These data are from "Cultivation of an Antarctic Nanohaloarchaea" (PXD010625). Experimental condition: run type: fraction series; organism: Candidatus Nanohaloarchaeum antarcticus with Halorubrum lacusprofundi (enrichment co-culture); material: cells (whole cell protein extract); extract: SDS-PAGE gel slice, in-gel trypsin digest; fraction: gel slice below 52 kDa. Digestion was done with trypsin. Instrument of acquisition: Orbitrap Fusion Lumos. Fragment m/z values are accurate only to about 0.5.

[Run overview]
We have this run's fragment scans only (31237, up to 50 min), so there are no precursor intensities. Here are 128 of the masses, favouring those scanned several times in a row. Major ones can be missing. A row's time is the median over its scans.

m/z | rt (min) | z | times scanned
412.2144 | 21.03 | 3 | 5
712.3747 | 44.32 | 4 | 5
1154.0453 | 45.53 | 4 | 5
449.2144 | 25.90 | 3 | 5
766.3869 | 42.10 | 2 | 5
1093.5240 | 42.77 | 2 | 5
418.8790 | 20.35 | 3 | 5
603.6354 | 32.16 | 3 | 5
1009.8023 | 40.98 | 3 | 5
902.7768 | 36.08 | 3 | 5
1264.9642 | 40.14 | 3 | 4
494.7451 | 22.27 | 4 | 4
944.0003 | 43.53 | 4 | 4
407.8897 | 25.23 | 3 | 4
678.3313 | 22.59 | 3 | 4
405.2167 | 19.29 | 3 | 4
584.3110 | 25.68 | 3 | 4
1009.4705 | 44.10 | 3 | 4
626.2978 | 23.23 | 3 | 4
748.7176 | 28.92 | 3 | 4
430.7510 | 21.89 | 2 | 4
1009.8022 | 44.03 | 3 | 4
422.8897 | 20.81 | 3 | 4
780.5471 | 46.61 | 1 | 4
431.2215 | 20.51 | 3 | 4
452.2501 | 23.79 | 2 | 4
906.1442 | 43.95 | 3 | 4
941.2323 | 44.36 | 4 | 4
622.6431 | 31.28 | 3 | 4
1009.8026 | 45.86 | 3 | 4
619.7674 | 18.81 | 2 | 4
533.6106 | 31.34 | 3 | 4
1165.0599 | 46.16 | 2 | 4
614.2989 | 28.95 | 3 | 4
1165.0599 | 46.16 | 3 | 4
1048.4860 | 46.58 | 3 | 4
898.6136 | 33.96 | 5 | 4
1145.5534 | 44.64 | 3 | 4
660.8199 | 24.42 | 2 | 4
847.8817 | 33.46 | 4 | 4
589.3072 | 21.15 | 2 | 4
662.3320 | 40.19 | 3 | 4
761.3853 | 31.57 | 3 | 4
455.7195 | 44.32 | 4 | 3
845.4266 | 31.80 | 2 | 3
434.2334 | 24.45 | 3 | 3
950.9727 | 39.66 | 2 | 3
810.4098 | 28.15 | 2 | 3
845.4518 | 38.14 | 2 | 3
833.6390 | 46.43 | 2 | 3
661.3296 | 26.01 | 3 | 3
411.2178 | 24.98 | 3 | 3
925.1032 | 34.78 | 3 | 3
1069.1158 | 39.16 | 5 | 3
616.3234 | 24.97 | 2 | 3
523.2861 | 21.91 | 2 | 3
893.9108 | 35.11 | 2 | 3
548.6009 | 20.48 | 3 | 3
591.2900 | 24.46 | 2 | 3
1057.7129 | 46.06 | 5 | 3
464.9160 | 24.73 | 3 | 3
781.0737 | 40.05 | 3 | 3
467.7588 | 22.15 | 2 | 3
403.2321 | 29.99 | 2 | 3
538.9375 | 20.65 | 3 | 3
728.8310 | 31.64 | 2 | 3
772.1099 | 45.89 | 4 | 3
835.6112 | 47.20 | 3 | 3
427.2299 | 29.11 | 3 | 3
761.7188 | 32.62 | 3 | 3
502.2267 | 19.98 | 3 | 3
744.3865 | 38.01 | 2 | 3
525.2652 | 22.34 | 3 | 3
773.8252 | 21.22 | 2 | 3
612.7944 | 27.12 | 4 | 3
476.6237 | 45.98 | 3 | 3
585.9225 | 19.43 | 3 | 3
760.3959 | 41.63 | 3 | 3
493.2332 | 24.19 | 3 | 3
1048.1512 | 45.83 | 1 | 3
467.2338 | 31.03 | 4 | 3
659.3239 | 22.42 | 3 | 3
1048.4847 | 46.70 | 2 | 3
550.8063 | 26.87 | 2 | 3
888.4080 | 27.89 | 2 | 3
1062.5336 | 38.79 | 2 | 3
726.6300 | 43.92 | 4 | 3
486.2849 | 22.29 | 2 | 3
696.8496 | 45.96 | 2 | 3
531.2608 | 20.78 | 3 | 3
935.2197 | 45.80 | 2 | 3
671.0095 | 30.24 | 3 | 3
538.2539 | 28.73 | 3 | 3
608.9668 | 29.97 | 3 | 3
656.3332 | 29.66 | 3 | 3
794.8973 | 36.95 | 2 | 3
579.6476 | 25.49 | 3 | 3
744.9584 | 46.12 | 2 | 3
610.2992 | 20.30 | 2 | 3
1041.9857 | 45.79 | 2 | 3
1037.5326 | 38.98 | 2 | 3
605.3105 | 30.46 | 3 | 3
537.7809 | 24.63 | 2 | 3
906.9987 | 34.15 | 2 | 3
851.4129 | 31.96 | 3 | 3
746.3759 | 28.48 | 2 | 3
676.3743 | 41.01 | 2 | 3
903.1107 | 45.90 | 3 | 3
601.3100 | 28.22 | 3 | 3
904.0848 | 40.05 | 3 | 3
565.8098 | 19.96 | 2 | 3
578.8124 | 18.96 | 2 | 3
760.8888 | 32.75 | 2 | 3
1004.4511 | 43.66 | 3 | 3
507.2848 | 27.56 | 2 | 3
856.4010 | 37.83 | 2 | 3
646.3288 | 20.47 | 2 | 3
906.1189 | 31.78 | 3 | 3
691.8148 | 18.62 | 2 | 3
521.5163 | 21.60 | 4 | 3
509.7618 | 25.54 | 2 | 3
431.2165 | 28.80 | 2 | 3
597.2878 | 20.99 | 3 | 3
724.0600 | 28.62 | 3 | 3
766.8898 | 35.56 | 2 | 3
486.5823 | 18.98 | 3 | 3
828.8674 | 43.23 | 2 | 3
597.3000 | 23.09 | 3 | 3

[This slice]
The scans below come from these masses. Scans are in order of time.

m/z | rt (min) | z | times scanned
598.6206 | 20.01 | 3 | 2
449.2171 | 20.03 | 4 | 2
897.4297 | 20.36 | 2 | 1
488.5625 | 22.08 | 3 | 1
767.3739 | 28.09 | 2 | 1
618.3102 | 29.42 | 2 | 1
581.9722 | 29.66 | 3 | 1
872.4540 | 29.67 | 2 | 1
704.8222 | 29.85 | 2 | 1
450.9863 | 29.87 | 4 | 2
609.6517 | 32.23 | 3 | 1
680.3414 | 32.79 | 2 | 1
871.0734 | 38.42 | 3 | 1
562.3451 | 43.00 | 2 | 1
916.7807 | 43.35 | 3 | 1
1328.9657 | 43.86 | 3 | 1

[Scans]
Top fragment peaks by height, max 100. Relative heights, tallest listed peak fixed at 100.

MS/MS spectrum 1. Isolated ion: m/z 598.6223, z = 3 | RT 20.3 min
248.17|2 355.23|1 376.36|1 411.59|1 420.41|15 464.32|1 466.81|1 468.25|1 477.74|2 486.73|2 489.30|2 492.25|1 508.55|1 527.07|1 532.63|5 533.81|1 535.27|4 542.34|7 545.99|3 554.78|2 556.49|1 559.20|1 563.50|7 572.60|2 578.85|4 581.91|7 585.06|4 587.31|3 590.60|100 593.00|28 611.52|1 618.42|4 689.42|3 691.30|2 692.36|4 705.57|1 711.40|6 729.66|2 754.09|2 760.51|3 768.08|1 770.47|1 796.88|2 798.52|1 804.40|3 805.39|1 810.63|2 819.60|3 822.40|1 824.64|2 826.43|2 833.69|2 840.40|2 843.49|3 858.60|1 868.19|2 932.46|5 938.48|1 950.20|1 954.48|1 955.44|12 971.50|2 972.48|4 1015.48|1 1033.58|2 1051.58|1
Peptide call: RVENPDEDHEERIR, probability 0.99
Ion assignments: 420.41 (y6++) | 477.74 (y7++) | 542.34 (y8++) | 590.60 (y9-H2O++) | 593.00 (precursor-H2O+++) | 711.40 (b6) | 754.09 (b12++) | 819.60 (y13++) | 955.44 (b8)

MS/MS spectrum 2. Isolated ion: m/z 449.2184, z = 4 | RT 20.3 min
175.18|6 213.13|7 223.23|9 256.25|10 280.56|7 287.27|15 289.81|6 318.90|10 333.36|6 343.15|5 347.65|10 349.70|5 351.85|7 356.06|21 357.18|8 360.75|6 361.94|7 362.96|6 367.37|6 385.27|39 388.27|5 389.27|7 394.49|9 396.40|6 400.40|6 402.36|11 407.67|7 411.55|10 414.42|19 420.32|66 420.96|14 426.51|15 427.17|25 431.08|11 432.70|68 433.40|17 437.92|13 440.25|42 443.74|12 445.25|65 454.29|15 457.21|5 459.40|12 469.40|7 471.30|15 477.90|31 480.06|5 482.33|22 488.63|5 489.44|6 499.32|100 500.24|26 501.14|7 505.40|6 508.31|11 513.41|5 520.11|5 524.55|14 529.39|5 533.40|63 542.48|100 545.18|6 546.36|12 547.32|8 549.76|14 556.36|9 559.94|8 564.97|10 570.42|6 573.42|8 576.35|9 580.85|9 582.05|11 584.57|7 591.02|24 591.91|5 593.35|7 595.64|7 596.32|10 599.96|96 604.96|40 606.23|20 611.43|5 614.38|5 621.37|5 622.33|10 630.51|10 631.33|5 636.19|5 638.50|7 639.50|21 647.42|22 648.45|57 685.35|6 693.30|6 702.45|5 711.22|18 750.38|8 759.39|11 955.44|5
Same neutral mass as scan 1, at another charge and at about the same time. Shared peaks include scan 1's b6, b8, y7++ and y8++.
Peptide call: RVENPDEDHEERIR, probability 0.99
Ion assignments: 175.18 (y1) | 256.25 (b2) | 287.27 (y4++) | 385.27 (b3) | 420.96 (b7++) | 432.70 (y10+++) | 477.90 (y7++) | 482.33 (b4-NH3) | 499.32 (b4) | 500.24 (b4 isotope) | 542.48 (y8++) | 556.36 (y4-NH3) | 573.42 (y4) | 596.32 (b5) | 599.96 (y9++) | 611.43 (b10++) | 648.45 (y10++) | 702.45 (y5) | 711.22 (b6) | 955.44 (b8)

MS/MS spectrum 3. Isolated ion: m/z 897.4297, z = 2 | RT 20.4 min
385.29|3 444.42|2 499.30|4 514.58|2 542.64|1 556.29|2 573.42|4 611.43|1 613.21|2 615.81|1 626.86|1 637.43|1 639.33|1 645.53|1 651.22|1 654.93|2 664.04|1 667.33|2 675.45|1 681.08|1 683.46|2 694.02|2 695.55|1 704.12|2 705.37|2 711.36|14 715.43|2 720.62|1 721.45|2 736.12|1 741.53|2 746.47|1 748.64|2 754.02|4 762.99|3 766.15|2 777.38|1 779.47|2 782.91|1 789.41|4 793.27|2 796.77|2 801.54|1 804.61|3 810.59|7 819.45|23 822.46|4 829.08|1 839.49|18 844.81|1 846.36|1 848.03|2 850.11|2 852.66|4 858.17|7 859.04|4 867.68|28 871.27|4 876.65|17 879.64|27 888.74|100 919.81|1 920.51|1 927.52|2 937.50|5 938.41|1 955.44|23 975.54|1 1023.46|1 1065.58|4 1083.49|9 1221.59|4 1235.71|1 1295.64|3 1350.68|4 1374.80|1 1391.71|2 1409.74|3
Same neutral mass as scan 1, at another charge and at about the same time. Recurring here: that scan's b6, b8 and y13++.
Peptide call: RVENPDEDHEERIR, probability 0.99
Ion assignments: 385.29 (b3) | 444.42 (y3) | 499.30 (b4) | 573.42 (y4) | 705.37 (y11++) | 711.36 (b6) | 819.45 (y13++) | 839.49 (y6) | 888.74 (precursor-H2O++) | 955.44 (b8) | 1065.58 (y8-H2O) | 1083.49 (y8) | 1221.59 (b10) | 1295.64 (y10) | 1350.68 (b11) | 1409.74 (y11)

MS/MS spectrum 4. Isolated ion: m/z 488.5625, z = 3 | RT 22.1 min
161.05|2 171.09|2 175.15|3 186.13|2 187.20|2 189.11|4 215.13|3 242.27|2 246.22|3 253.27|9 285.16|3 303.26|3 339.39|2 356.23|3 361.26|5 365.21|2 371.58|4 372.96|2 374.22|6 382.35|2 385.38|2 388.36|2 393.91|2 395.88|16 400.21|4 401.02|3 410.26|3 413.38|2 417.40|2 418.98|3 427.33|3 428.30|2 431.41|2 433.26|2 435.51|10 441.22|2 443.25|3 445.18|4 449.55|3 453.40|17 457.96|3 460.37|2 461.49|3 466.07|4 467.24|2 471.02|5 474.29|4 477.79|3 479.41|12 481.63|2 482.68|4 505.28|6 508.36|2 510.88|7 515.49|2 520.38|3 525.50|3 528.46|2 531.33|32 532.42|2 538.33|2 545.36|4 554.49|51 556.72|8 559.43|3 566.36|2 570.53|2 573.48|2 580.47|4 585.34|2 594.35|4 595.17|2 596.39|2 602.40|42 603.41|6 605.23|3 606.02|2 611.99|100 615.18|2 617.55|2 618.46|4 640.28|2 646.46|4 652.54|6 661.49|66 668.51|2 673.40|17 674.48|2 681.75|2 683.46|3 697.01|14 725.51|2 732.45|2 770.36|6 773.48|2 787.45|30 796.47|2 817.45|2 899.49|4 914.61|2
Peptide call: AAVDSDDLGDSRSR, probability 0.99
Ion assignments: 175.15 (y1) | 253.27 (y4++) | 395.88 (y7++) | 453.40 (y8++) | 505.28 (y4) | 531.33 (a6) | 554.49 (y10++) | 611.99 (y11++) | 661.49 (y12++) | 697.01 (y13++) | 787.45 (b8)

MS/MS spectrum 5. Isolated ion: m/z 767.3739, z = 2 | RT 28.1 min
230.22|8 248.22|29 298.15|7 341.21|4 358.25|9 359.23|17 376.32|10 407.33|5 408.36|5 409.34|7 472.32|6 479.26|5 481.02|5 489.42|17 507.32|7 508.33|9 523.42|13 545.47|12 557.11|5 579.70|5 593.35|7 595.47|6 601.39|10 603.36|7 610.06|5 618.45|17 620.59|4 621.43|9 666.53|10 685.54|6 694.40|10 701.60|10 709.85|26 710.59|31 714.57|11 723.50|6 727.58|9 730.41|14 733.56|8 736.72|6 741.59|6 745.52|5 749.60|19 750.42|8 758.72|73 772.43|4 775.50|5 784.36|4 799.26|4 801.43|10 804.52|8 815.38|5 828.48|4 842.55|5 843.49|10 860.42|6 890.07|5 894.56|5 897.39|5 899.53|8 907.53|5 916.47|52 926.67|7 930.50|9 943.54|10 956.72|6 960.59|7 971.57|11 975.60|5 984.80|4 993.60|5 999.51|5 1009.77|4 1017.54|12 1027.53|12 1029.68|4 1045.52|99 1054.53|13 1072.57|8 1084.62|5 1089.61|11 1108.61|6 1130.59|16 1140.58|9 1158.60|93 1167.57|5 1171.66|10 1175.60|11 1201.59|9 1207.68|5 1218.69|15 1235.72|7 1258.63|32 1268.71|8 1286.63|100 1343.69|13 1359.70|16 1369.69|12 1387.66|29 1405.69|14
Peptide call: DSIEERADELQTK, probability 0.99
Ion assignments: 230.22 (y2-H2O) | 248.22 (y2) | 298.15 (b3-H2O) | 358.25 (y3-H2O or y6-H2O++) | 359.23 (y3-NH3) | 376.32 (y3) | 481.02 (y8++) | 489.42 (y4) | 523.42 (b9++) | 545.47 (y9++) | 601.39 (y5-NH3) | 610.06 (y10++) | 618.45 (y5) | 666.53 (y11++) | 694.40 (b12++) | 709.85 (y12++) | 730.41 (b6) | 733.56 (y6) | 758.72 (precursor-H2O++) | 784.36 (b7-NH3) | 801.43 (b7) | 804.52 (y7) | 899.53 (b8-NH3) | 916.47 (b8) | 943.54 (y8-NH3) | 960.59 (y8) | 1017.54 (a9) | 1027.53 (b9-H2O) | 1045.52 (b9) | 1072.57 (y9-NH3) | 1089.61 (y9) | 1130.59 (a10) | 1140.58 (b10-H2O) | 1158.60 (b10) | 1201.59 (y10-NH3) | 1218.69 (y10) | 1258.63 (a11) | 1268.71 (b11-H2O) | 1286.63 (b11) | 1359.70 (a12) | 1369.69 (b12-H2O) | 1387.66 (b12)

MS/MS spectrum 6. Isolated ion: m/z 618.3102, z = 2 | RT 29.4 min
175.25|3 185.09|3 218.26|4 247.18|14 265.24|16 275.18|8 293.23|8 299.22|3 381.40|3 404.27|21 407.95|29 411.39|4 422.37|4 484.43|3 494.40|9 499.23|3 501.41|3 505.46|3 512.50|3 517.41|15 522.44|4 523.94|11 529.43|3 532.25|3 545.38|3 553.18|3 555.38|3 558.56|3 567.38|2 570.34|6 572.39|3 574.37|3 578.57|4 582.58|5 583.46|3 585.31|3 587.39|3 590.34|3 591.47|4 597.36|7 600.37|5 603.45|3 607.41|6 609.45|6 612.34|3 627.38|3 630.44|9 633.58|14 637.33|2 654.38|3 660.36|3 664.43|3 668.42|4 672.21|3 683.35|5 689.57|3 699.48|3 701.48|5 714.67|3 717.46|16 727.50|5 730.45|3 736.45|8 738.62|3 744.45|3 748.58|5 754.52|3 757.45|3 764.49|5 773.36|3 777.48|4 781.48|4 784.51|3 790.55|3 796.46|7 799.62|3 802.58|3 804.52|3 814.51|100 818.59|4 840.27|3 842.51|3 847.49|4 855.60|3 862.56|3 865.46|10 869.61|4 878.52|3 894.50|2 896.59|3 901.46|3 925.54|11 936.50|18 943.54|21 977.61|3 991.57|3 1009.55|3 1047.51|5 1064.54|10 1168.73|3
Peptide call: EYEPSLIGEAK, probability 0.95
Ion assignments: 218.26 (y2) | 265.24 (a2) | 275.18 (b2-H2O) | 293.23 (b2) | 404.27 (y4) | 407.95 (y8++) | 517.41 (y5) | 630.44 (y6) | 699.48 (y7-H2O) | 717.46 (y7) | 796.46 (y8-H2O) | 814.51 (y8) | 925.54 (y9-H2O) | 943.54 (y9)

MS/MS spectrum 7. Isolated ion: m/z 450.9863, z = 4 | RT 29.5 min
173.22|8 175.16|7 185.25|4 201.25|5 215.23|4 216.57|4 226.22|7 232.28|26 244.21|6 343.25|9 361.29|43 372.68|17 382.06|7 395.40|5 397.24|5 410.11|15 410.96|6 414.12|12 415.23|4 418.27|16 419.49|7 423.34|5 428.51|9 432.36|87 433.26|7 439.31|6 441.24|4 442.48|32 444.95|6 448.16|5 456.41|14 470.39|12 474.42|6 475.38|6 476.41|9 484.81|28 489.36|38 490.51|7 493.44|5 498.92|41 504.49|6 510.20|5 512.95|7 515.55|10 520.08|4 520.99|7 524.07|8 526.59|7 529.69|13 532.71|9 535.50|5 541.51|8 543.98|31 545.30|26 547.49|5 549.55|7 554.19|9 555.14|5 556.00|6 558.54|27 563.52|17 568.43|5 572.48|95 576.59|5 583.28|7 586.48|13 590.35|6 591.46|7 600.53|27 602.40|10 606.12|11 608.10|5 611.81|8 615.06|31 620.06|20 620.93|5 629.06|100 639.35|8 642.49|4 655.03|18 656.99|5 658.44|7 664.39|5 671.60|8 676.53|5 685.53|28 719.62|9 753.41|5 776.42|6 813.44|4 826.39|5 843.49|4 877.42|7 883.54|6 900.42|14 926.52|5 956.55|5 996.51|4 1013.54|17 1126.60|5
Peptide call: DKSKDDH(cam)LFLLAEGR, probability 0.40; DKSKDD(cam)HLFLLAEGR, probability 0.15; DKSKD(cam)DHLFLLAEGR, probability 0.15
Ion assignments, taking the likeliest candidate: 175.16 (y1) | 226.22 (b2-H2O) | 232.28 (y2) | 244.21 (b2) | 343.25 (y3-H2O) | 361.29 (y3) | 410.11 (y10+++) | 432.36 (y4) | 433.26 (y4 isotope) | 442.48 (b7++) | 498.92 (b8++) | 545.30 (y5) | 563.52 (b9-H2O++) | 572.48 (b9++) | 620.06 (b10-H2O++) | 629.06 (b10++) | 658.44 (y6) | 685.53 (b11++) | 883.54 (b7) | 996.51 (b8)

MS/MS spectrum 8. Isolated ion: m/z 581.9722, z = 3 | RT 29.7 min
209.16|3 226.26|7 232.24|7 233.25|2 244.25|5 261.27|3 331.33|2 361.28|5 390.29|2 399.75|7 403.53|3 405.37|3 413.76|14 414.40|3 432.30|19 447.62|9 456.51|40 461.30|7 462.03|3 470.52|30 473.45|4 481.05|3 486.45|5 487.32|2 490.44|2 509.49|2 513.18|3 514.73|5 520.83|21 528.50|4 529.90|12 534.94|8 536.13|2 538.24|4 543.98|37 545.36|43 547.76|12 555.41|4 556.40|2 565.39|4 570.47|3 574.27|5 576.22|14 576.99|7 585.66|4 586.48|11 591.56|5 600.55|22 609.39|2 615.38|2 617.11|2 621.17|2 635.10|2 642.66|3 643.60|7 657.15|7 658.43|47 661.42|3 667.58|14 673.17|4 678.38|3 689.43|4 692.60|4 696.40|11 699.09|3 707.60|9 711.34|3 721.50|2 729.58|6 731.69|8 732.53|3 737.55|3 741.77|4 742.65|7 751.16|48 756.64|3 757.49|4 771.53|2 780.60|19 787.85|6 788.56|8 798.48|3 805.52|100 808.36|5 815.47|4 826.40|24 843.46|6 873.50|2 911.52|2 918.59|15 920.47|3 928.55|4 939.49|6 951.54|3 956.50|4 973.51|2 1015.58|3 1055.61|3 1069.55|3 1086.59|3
Peptide call: DKSKDDHLFLLAEGR, probability 0.99
Ion assignments: 232.24 (y2) | 244.25 (b2) | 361.28 (y3) | 413.76 (b7++) | 432.30 (y4) | 470.52 (b8++) | 543.98 (b9++) | 545.36 (y5) | 574.27 (b5) | 576.22 (precursor-H2O+++) | 600.55 (b10++) | 658.43 (y6) | 689.43 (b6) | 707.60 (y12++) | 751.16 (y13++) | 788.56 (y7-NH3) | 805.52 (y7) | 826.40 (b7) | 918.59 (y8) | 939.49 (b8) | 1055.61 (y9) | 1086.59 (b9)

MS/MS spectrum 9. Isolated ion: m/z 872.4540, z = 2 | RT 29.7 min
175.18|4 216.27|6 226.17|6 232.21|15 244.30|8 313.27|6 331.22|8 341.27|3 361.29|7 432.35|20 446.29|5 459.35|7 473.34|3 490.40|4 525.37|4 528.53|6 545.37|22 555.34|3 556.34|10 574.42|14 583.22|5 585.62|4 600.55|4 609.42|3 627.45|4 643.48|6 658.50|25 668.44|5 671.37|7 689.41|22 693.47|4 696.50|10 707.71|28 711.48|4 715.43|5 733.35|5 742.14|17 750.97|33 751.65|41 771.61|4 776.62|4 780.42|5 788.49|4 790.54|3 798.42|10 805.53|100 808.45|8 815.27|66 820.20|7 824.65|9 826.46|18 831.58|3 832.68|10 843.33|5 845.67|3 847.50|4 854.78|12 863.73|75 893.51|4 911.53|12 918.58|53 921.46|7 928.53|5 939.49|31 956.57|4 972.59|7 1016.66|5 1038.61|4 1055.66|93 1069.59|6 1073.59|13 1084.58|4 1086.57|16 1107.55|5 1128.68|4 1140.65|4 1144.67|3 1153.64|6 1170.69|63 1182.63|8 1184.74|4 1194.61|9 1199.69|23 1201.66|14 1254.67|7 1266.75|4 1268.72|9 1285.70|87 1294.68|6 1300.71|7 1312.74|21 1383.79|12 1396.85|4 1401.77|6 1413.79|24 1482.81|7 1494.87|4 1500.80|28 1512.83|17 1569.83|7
Same neutral mass as scan 8, at another charge and at about the same time. Shared peaks include that scan's y4, y5, y6, y7, y8, y9, y12++ and y13++.
Peptide call: DKSKDDHLFLLAEGR, probability 0.99
Ion assignments: 175.18 (y1) | 216.27 (a2) | 226.17 (b2-H2O) | 232.21 (y2) | 244.30 (b2) | 313.27 (b3-H2O) | 331.22 (b3) | 361.29 (y3) | 432.35 (y4) | 459.35 (b4) | 545.37 (y5) | 556.34 (b5-H2O) | 574.42 (b5) | 643.48 (y11++) | 658.50 (y6) | 671.37 (b6-H2O) | 689.41 (b6) | 707.71 (y12++) | 742.14 (y13-H2O++) | 750.97 (y13++) | 788.49 (y7-NH3) | 798.42 (a7) | 805.53 (y7) | 808.45 (b7-H2O) | 815.27 (y14++) | 826.46 (b7) | 863.73 (precursor-H2O++) | 911.53 (a8) | 918.58 (y8) | 921.46 (b8-H2O) | 939.49 (b8) | 1038.61 (y9-NH3) | 1055.66 (y9) | 1069.59 (b9-NH3) | 1086.57 (b9) | 1153.64 (y10-NH3) | 1170.69 (y10) | 1182.63 (b10-NH3) | 1199.69 (b10) | 1268.72 (y11-NH3) | 1285.70 (y11) | 1294.68 (b11-H2O) | 1312.74 (b11) | 1383.79 (b12) | 1396.85 (y12-NH3) | 1413.79 (y12) | 1482.81 (y13-H2O) | 1494.87 (b13-H2O) | 1500.80 (y13) | 1512.83 (b13) | 1569.83 (b14)

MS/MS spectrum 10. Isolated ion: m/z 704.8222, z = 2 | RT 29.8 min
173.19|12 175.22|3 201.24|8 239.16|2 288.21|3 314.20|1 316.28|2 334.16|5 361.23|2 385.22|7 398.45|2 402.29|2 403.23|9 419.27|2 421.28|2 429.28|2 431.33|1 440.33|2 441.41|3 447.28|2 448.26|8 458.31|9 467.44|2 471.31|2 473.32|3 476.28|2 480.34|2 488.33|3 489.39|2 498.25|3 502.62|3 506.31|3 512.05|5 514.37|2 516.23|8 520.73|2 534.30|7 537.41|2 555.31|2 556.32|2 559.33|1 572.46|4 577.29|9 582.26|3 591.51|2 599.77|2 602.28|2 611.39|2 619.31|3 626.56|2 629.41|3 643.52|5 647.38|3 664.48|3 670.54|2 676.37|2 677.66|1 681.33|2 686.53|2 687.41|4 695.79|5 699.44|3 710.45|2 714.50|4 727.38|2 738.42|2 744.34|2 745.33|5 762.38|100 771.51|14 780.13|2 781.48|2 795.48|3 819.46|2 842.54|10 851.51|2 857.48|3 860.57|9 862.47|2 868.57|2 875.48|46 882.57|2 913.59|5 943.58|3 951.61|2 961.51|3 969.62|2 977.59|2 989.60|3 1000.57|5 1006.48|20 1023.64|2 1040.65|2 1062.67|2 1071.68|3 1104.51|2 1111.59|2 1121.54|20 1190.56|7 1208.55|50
Peptide call: SLSDMIGQESGER, probability 0.99
Ion assignments: 173.19 (a2) | 175.22 (y1) | 201.24 (b2) | 288.21 (b3) | 361.23 (y3) | 385.22 (b4-H2O) | 403.23 (b4) | 448.26 (y4) | 506.31 (a5) | 516.23 (b5-H2O) | 534.30 (b5) | 577.29 (y5) | 619.31 (a6) | 629.41 (b6-H2O) | 647.38 (b6) | 745.33 (y7-NH3) | 762.38 (y7) | 857.48 (y8-H2O) | 875.48 (y8) | 961.51 (b9) | 1006.48 (y9) | 1104.51 (y10-NH3) | 1121.54 (y10) | 1190.56 (y11-H2O) | 1208.55 (y11)

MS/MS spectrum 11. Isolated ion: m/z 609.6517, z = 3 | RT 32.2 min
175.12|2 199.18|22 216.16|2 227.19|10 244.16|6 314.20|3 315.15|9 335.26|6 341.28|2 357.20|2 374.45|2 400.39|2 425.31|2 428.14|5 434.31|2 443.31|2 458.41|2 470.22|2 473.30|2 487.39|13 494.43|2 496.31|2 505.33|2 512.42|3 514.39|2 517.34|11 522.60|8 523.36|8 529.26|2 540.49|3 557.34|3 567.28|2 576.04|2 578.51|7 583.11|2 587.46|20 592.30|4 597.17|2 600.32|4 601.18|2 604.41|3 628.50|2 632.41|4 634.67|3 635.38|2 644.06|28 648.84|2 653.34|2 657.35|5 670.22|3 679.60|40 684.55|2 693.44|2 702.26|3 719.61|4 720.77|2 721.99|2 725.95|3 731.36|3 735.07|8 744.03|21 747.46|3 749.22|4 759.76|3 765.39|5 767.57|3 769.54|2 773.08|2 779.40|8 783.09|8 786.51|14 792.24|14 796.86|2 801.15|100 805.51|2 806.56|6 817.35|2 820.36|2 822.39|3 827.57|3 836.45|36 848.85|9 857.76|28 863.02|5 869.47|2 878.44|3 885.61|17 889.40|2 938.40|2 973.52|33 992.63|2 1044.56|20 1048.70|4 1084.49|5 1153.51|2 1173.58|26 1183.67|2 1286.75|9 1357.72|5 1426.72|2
Peptide call: LLNEAIEAHGFDGTALR, probability 0.99
Ion assignments: 175.12 (y1) | 199.18 (a2) | 227.19 (b2) | 443.31 (y4-NH3) | 470.22 (b4) | 487.39 (y9++ or b9-H2O++) | 517.34 (y5) | 587.46 (y11++) | 632.41 (y6) | 644.06 (y12++) | 679.60 (y13++) | 684.55 (b13++) | 735.07 (b14++ or y14-H2O++) | 744.03 (y14++) | 765.39 (b7-H2O) | 779.40 (y7) | 792.24 (y15-H2O++ or y15-NH3++) | 801.15 (y15++) | 836.45 (y8) | 848.85 (y16-NH3++ or y16-H2O++) | 857.76 (y16++) | 973.52 (y9) | 1044.56 (y10) | 1048.70 (b10) | 1173.58 (y11) | 1286.75 (y12) | 1357.72 (y13)

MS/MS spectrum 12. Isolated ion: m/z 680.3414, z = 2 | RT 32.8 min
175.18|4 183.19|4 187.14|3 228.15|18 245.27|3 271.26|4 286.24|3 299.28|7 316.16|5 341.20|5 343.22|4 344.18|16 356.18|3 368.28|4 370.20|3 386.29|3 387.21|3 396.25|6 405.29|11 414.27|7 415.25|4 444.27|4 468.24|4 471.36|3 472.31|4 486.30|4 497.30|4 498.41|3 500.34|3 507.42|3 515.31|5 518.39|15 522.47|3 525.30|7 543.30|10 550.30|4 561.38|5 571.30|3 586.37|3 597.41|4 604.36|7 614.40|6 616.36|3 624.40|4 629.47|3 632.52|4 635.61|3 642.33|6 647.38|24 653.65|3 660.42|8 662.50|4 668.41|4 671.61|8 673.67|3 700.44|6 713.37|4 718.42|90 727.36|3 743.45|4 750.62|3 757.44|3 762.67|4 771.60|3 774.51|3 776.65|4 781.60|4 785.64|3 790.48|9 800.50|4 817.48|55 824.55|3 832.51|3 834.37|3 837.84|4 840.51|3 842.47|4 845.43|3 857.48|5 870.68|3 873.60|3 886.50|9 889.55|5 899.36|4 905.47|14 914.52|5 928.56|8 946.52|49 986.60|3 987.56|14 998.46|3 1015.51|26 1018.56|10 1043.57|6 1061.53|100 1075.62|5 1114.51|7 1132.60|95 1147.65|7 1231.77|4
Peptide call: AGVADEVAEITER, probability 0.99
Ion assignments: 175.18 (y1) | 228.15 (b3) | 271.26 (a4) | 286.24 (y2-H2O) | 299.28 (b4) | 386.29 (a5) | 387.21 (y3-H2O) | 396.25 (b5-H2O) | 405.29 (y3) | 414.27 (b5) | 500.34 (y4-H2O) | 515.31 (a6) | 518.39 (y4) | 525.30 (b6-H2O) | 543.30 (b6) | 614.40 (a7) | 624.40 (b7-H2O) | 642.33 (b7) | 647.38 (y5) | 700.44 (y6-H2O) | 713.37 (b8) | 718.42 (y6) | 800.50 (y7-NH3) | 817.48 (y7) | 842.47 (b9) | 928.56 (y8-H2O) | 946.52 (y8) | 1043.57 (y9-H2O) | 1061.53 (y9) | 1132.60 (y10)

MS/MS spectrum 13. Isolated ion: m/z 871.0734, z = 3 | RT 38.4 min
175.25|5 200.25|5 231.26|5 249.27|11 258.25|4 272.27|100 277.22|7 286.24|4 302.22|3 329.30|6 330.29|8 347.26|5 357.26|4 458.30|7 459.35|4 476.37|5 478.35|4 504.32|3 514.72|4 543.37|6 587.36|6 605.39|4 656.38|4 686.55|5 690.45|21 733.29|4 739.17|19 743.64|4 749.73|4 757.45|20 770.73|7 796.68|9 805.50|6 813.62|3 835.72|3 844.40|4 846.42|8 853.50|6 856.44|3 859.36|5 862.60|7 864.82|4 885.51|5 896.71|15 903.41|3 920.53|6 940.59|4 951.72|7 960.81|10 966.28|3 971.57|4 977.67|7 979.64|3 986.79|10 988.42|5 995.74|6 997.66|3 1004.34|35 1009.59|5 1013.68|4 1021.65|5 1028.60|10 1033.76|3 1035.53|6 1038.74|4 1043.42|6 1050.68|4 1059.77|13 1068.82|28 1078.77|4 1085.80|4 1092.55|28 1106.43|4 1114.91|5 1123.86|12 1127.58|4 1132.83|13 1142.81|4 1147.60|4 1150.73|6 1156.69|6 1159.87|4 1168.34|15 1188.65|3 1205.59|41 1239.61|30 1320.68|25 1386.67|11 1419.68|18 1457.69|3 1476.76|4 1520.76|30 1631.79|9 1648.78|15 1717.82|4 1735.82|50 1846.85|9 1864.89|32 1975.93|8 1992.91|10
Peptide call: EFAQESQTVDGYLDAWIDRDPR, probability 0.99
Ion assignments: 175.25 (y1) | 249.27 (a2) | 272.27 (y2) | 277.22 (b2) | 458.30 (b4-H2O) | 476.37 (b4) | 543.37 (y4) | 587.36 (b5-H2O) | 605.39 (b5) | 739.17 (y12++) | 796.68 (y13++) | 896.71 (y15++) | 903.41 (b8-H2O) | 940.59 (y7-NH3) | 960.81 (y16++) | 977.67 (b17++) | 1004.34 (y17++) | 1028.60 (y8) | 1059.77 (y18-H2O++) | 1068.82 (y18++) | 1123.86 (y19-H2O++) | 1132.83 (y19++) | 1168.34 (y20++) | 1239.61 (y10-NH3) | 1419.68 (y11) | 1476.76 (y12)

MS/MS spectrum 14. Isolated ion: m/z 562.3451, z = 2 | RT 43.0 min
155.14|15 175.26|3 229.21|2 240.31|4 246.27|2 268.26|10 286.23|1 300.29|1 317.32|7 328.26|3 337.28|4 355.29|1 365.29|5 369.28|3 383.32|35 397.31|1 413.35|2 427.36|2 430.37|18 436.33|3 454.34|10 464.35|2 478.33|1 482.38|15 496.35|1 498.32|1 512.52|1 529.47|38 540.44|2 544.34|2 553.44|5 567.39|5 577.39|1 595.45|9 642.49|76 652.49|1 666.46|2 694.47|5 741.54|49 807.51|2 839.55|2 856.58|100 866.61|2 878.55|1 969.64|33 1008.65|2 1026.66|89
Peptide call: (pyro)-QEKLILLQR, probability 0.60
Ion assignments: 175.26 (y1) | 369.28 (b3) | 454.34 (a4) | 464.35 (b4-H2O) | 482.38 (b4) | 529.47 (y4) | 553.44 (precursor-H2O++) | 567.39 (a5) | 595.45 (b5) | 642.49 (y5)

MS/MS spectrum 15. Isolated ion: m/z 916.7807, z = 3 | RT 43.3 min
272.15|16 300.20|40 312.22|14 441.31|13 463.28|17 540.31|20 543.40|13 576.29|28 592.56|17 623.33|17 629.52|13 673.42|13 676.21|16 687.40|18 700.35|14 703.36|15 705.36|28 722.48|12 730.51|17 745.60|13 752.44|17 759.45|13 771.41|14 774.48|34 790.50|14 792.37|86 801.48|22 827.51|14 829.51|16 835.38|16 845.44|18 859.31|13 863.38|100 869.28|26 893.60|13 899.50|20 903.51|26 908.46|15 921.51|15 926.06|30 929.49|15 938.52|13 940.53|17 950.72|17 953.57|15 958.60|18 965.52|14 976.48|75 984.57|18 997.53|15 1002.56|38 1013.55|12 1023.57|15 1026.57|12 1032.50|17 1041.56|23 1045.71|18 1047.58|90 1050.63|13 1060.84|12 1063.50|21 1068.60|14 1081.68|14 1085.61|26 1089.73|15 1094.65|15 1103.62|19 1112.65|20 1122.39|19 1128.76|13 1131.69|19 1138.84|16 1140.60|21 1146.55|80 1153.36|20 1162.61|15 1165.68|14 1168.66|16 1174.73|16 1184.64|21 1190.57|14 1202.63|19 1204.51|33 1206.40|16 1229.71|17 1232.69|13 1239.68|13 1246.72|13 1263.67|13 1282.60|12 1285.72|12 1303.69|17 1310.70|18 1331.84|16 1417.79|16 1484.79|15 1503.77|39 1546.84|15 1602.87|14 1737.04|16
Peptide call: LWYPDVEVTVEDGVVAIASENEDAK, probability 0.99
Ion assignments: 300.20 (b2) | 463.28 (b3) | 576.29 (y5) | 623.33 (y12++) | 705.36 (y6) | 752.44 (b13++) | 792.37 (y7) | 845.44 (y8-H2O) | 863.38 (y8) | 903.51 (b7) | 976.48 (y9) | 984.57 (b8-H2O) | 1002.56 (b8) | 1013.55 (b19-H2O++) | 1047.58 (y10) | 1085.61 (b9-H2O) | 1103.62 (b9) | 1146.55 (y11) | 1184.64 (b10-H2O) | 1202.63 (b10) | 1303.69 (a11) | 1417.79 (y14) | 1503.77 (b13) | 1546.84 (y15) | 1602.87 (b14)

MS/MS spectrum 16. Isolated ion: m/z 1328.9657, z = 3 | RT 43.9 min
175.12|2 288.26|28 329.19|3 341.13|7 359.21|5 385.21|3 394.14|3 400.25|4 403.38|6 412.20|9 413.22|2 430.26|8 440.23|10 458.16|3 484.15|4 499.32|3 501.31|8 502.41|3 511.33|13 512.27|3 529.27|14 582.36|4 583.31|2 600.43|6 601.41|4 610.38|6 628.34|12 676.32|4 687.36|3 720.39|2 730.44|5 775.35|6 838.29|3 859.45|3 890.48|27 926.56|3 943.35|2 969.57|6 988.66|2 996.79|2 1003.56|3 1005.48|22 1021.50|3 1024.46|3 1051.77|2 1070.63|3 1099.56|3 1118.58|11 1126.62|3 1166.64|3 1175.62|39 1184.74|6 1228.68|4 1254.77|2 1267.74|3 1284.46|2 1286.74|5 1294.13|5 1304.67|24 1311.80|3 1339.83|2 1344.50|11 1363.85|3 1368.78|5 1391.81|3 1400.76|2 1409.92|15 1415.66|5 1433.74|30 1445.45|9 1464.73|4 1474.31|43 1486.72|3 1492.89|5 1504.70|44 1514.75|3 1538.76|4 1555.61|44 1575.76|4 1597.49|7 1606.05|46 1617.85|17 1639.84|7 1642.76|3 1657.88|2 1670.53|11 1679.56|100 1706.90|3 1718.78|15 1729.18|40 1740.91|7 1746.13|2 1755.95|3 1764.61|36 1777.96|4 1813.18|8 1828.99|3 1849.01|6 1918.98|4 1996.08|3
Peptide call: EGGDVAVFTYGAMTRPTLEAAETLAEEGIDC(cam)EVVDLR, probability 0.99
Ion assignments: 175.12 (y1) | 288.26 (y2) | 341.13 (b4-H2O) | 359.21 (b4) | 385.21 (y3-H2O) | 403.38 (y3) | 430.26 (a5) | 440.23 (b5-H2O) | 458.16 (b5) | 501.31 (a6) | 511.33 (b6-H2O) | 512.27 (b6-H2O isotope) | 529.27 (b6) | 610.38 (b7-H2O) | 628.34 (b7) | 730.44 (y6) | 775.35 (b8) | 890.48 (y7) | 1005.48 (y8) | 1021.50 (b10-H2O) | 1118.58 (y9) | 1175.62 (y10) | 1184.74 (b23++) | 1304.67 (y11) | 1344.50 (y24++) | 1400.76 (y25-H2O++) | 1409.92 (y25++) | 1415.66 (y12-H2O) | 1433.74 (y12) | 1445.45 (y26++) | 1486.72 (y13-H2O) | 1504.70 (y13) | 1538.76 (b15-NH3) | 1555.61 (y28++) | 1606.05 (y29++) | 1617.85 (y14) | 1670.53 (y30-H2O++) | 1679.56 (y30++) | 1718.78 (y15) | 1729.18 (y31++) | 1764.61 (y32++) | 1918.98 (y17) | 1996.08 (b19)

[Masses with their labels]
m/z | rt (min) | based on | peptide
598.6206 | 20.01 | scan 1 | RVENPDEDHEERIR
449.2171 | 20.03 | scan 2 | RVENPDEDHEERIR
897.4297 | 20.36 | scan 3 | RVENPDEDHEERIR
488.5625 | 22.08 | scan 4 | AAVDSDDLGDSRSR
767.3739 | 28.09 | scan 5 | DSIEERADELQTK
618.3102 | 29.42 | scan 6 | EYEPSLIGEAK
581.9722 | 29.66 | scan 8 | DKSKDDHLFLLAEGR
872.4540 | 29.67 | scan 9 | DKSKDDHLFLLAEGR
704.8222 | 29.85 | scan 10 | SLSDMIGQESGER
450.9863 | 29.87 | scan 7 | DKSKDDH(cam)LFLLAEGR (only a guess)
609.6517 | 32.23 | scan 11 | LLNEAIEAHGFDGTALR
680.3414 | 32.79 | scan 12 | AGVADEVAEITER
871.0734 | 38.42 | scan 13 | EFAQESQTVDGYLDAWIDRDPR
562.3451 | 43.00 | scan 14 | (pyro)-QEKLILLQR (uncertain)
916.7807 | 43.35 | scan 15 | LWYPDVEVTVEDGVVAIASENEDAK
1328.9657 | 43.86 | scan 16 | EGGDVAVFTYGAMTRPTLEAAETLAEEGIDC(cam)EVVDLR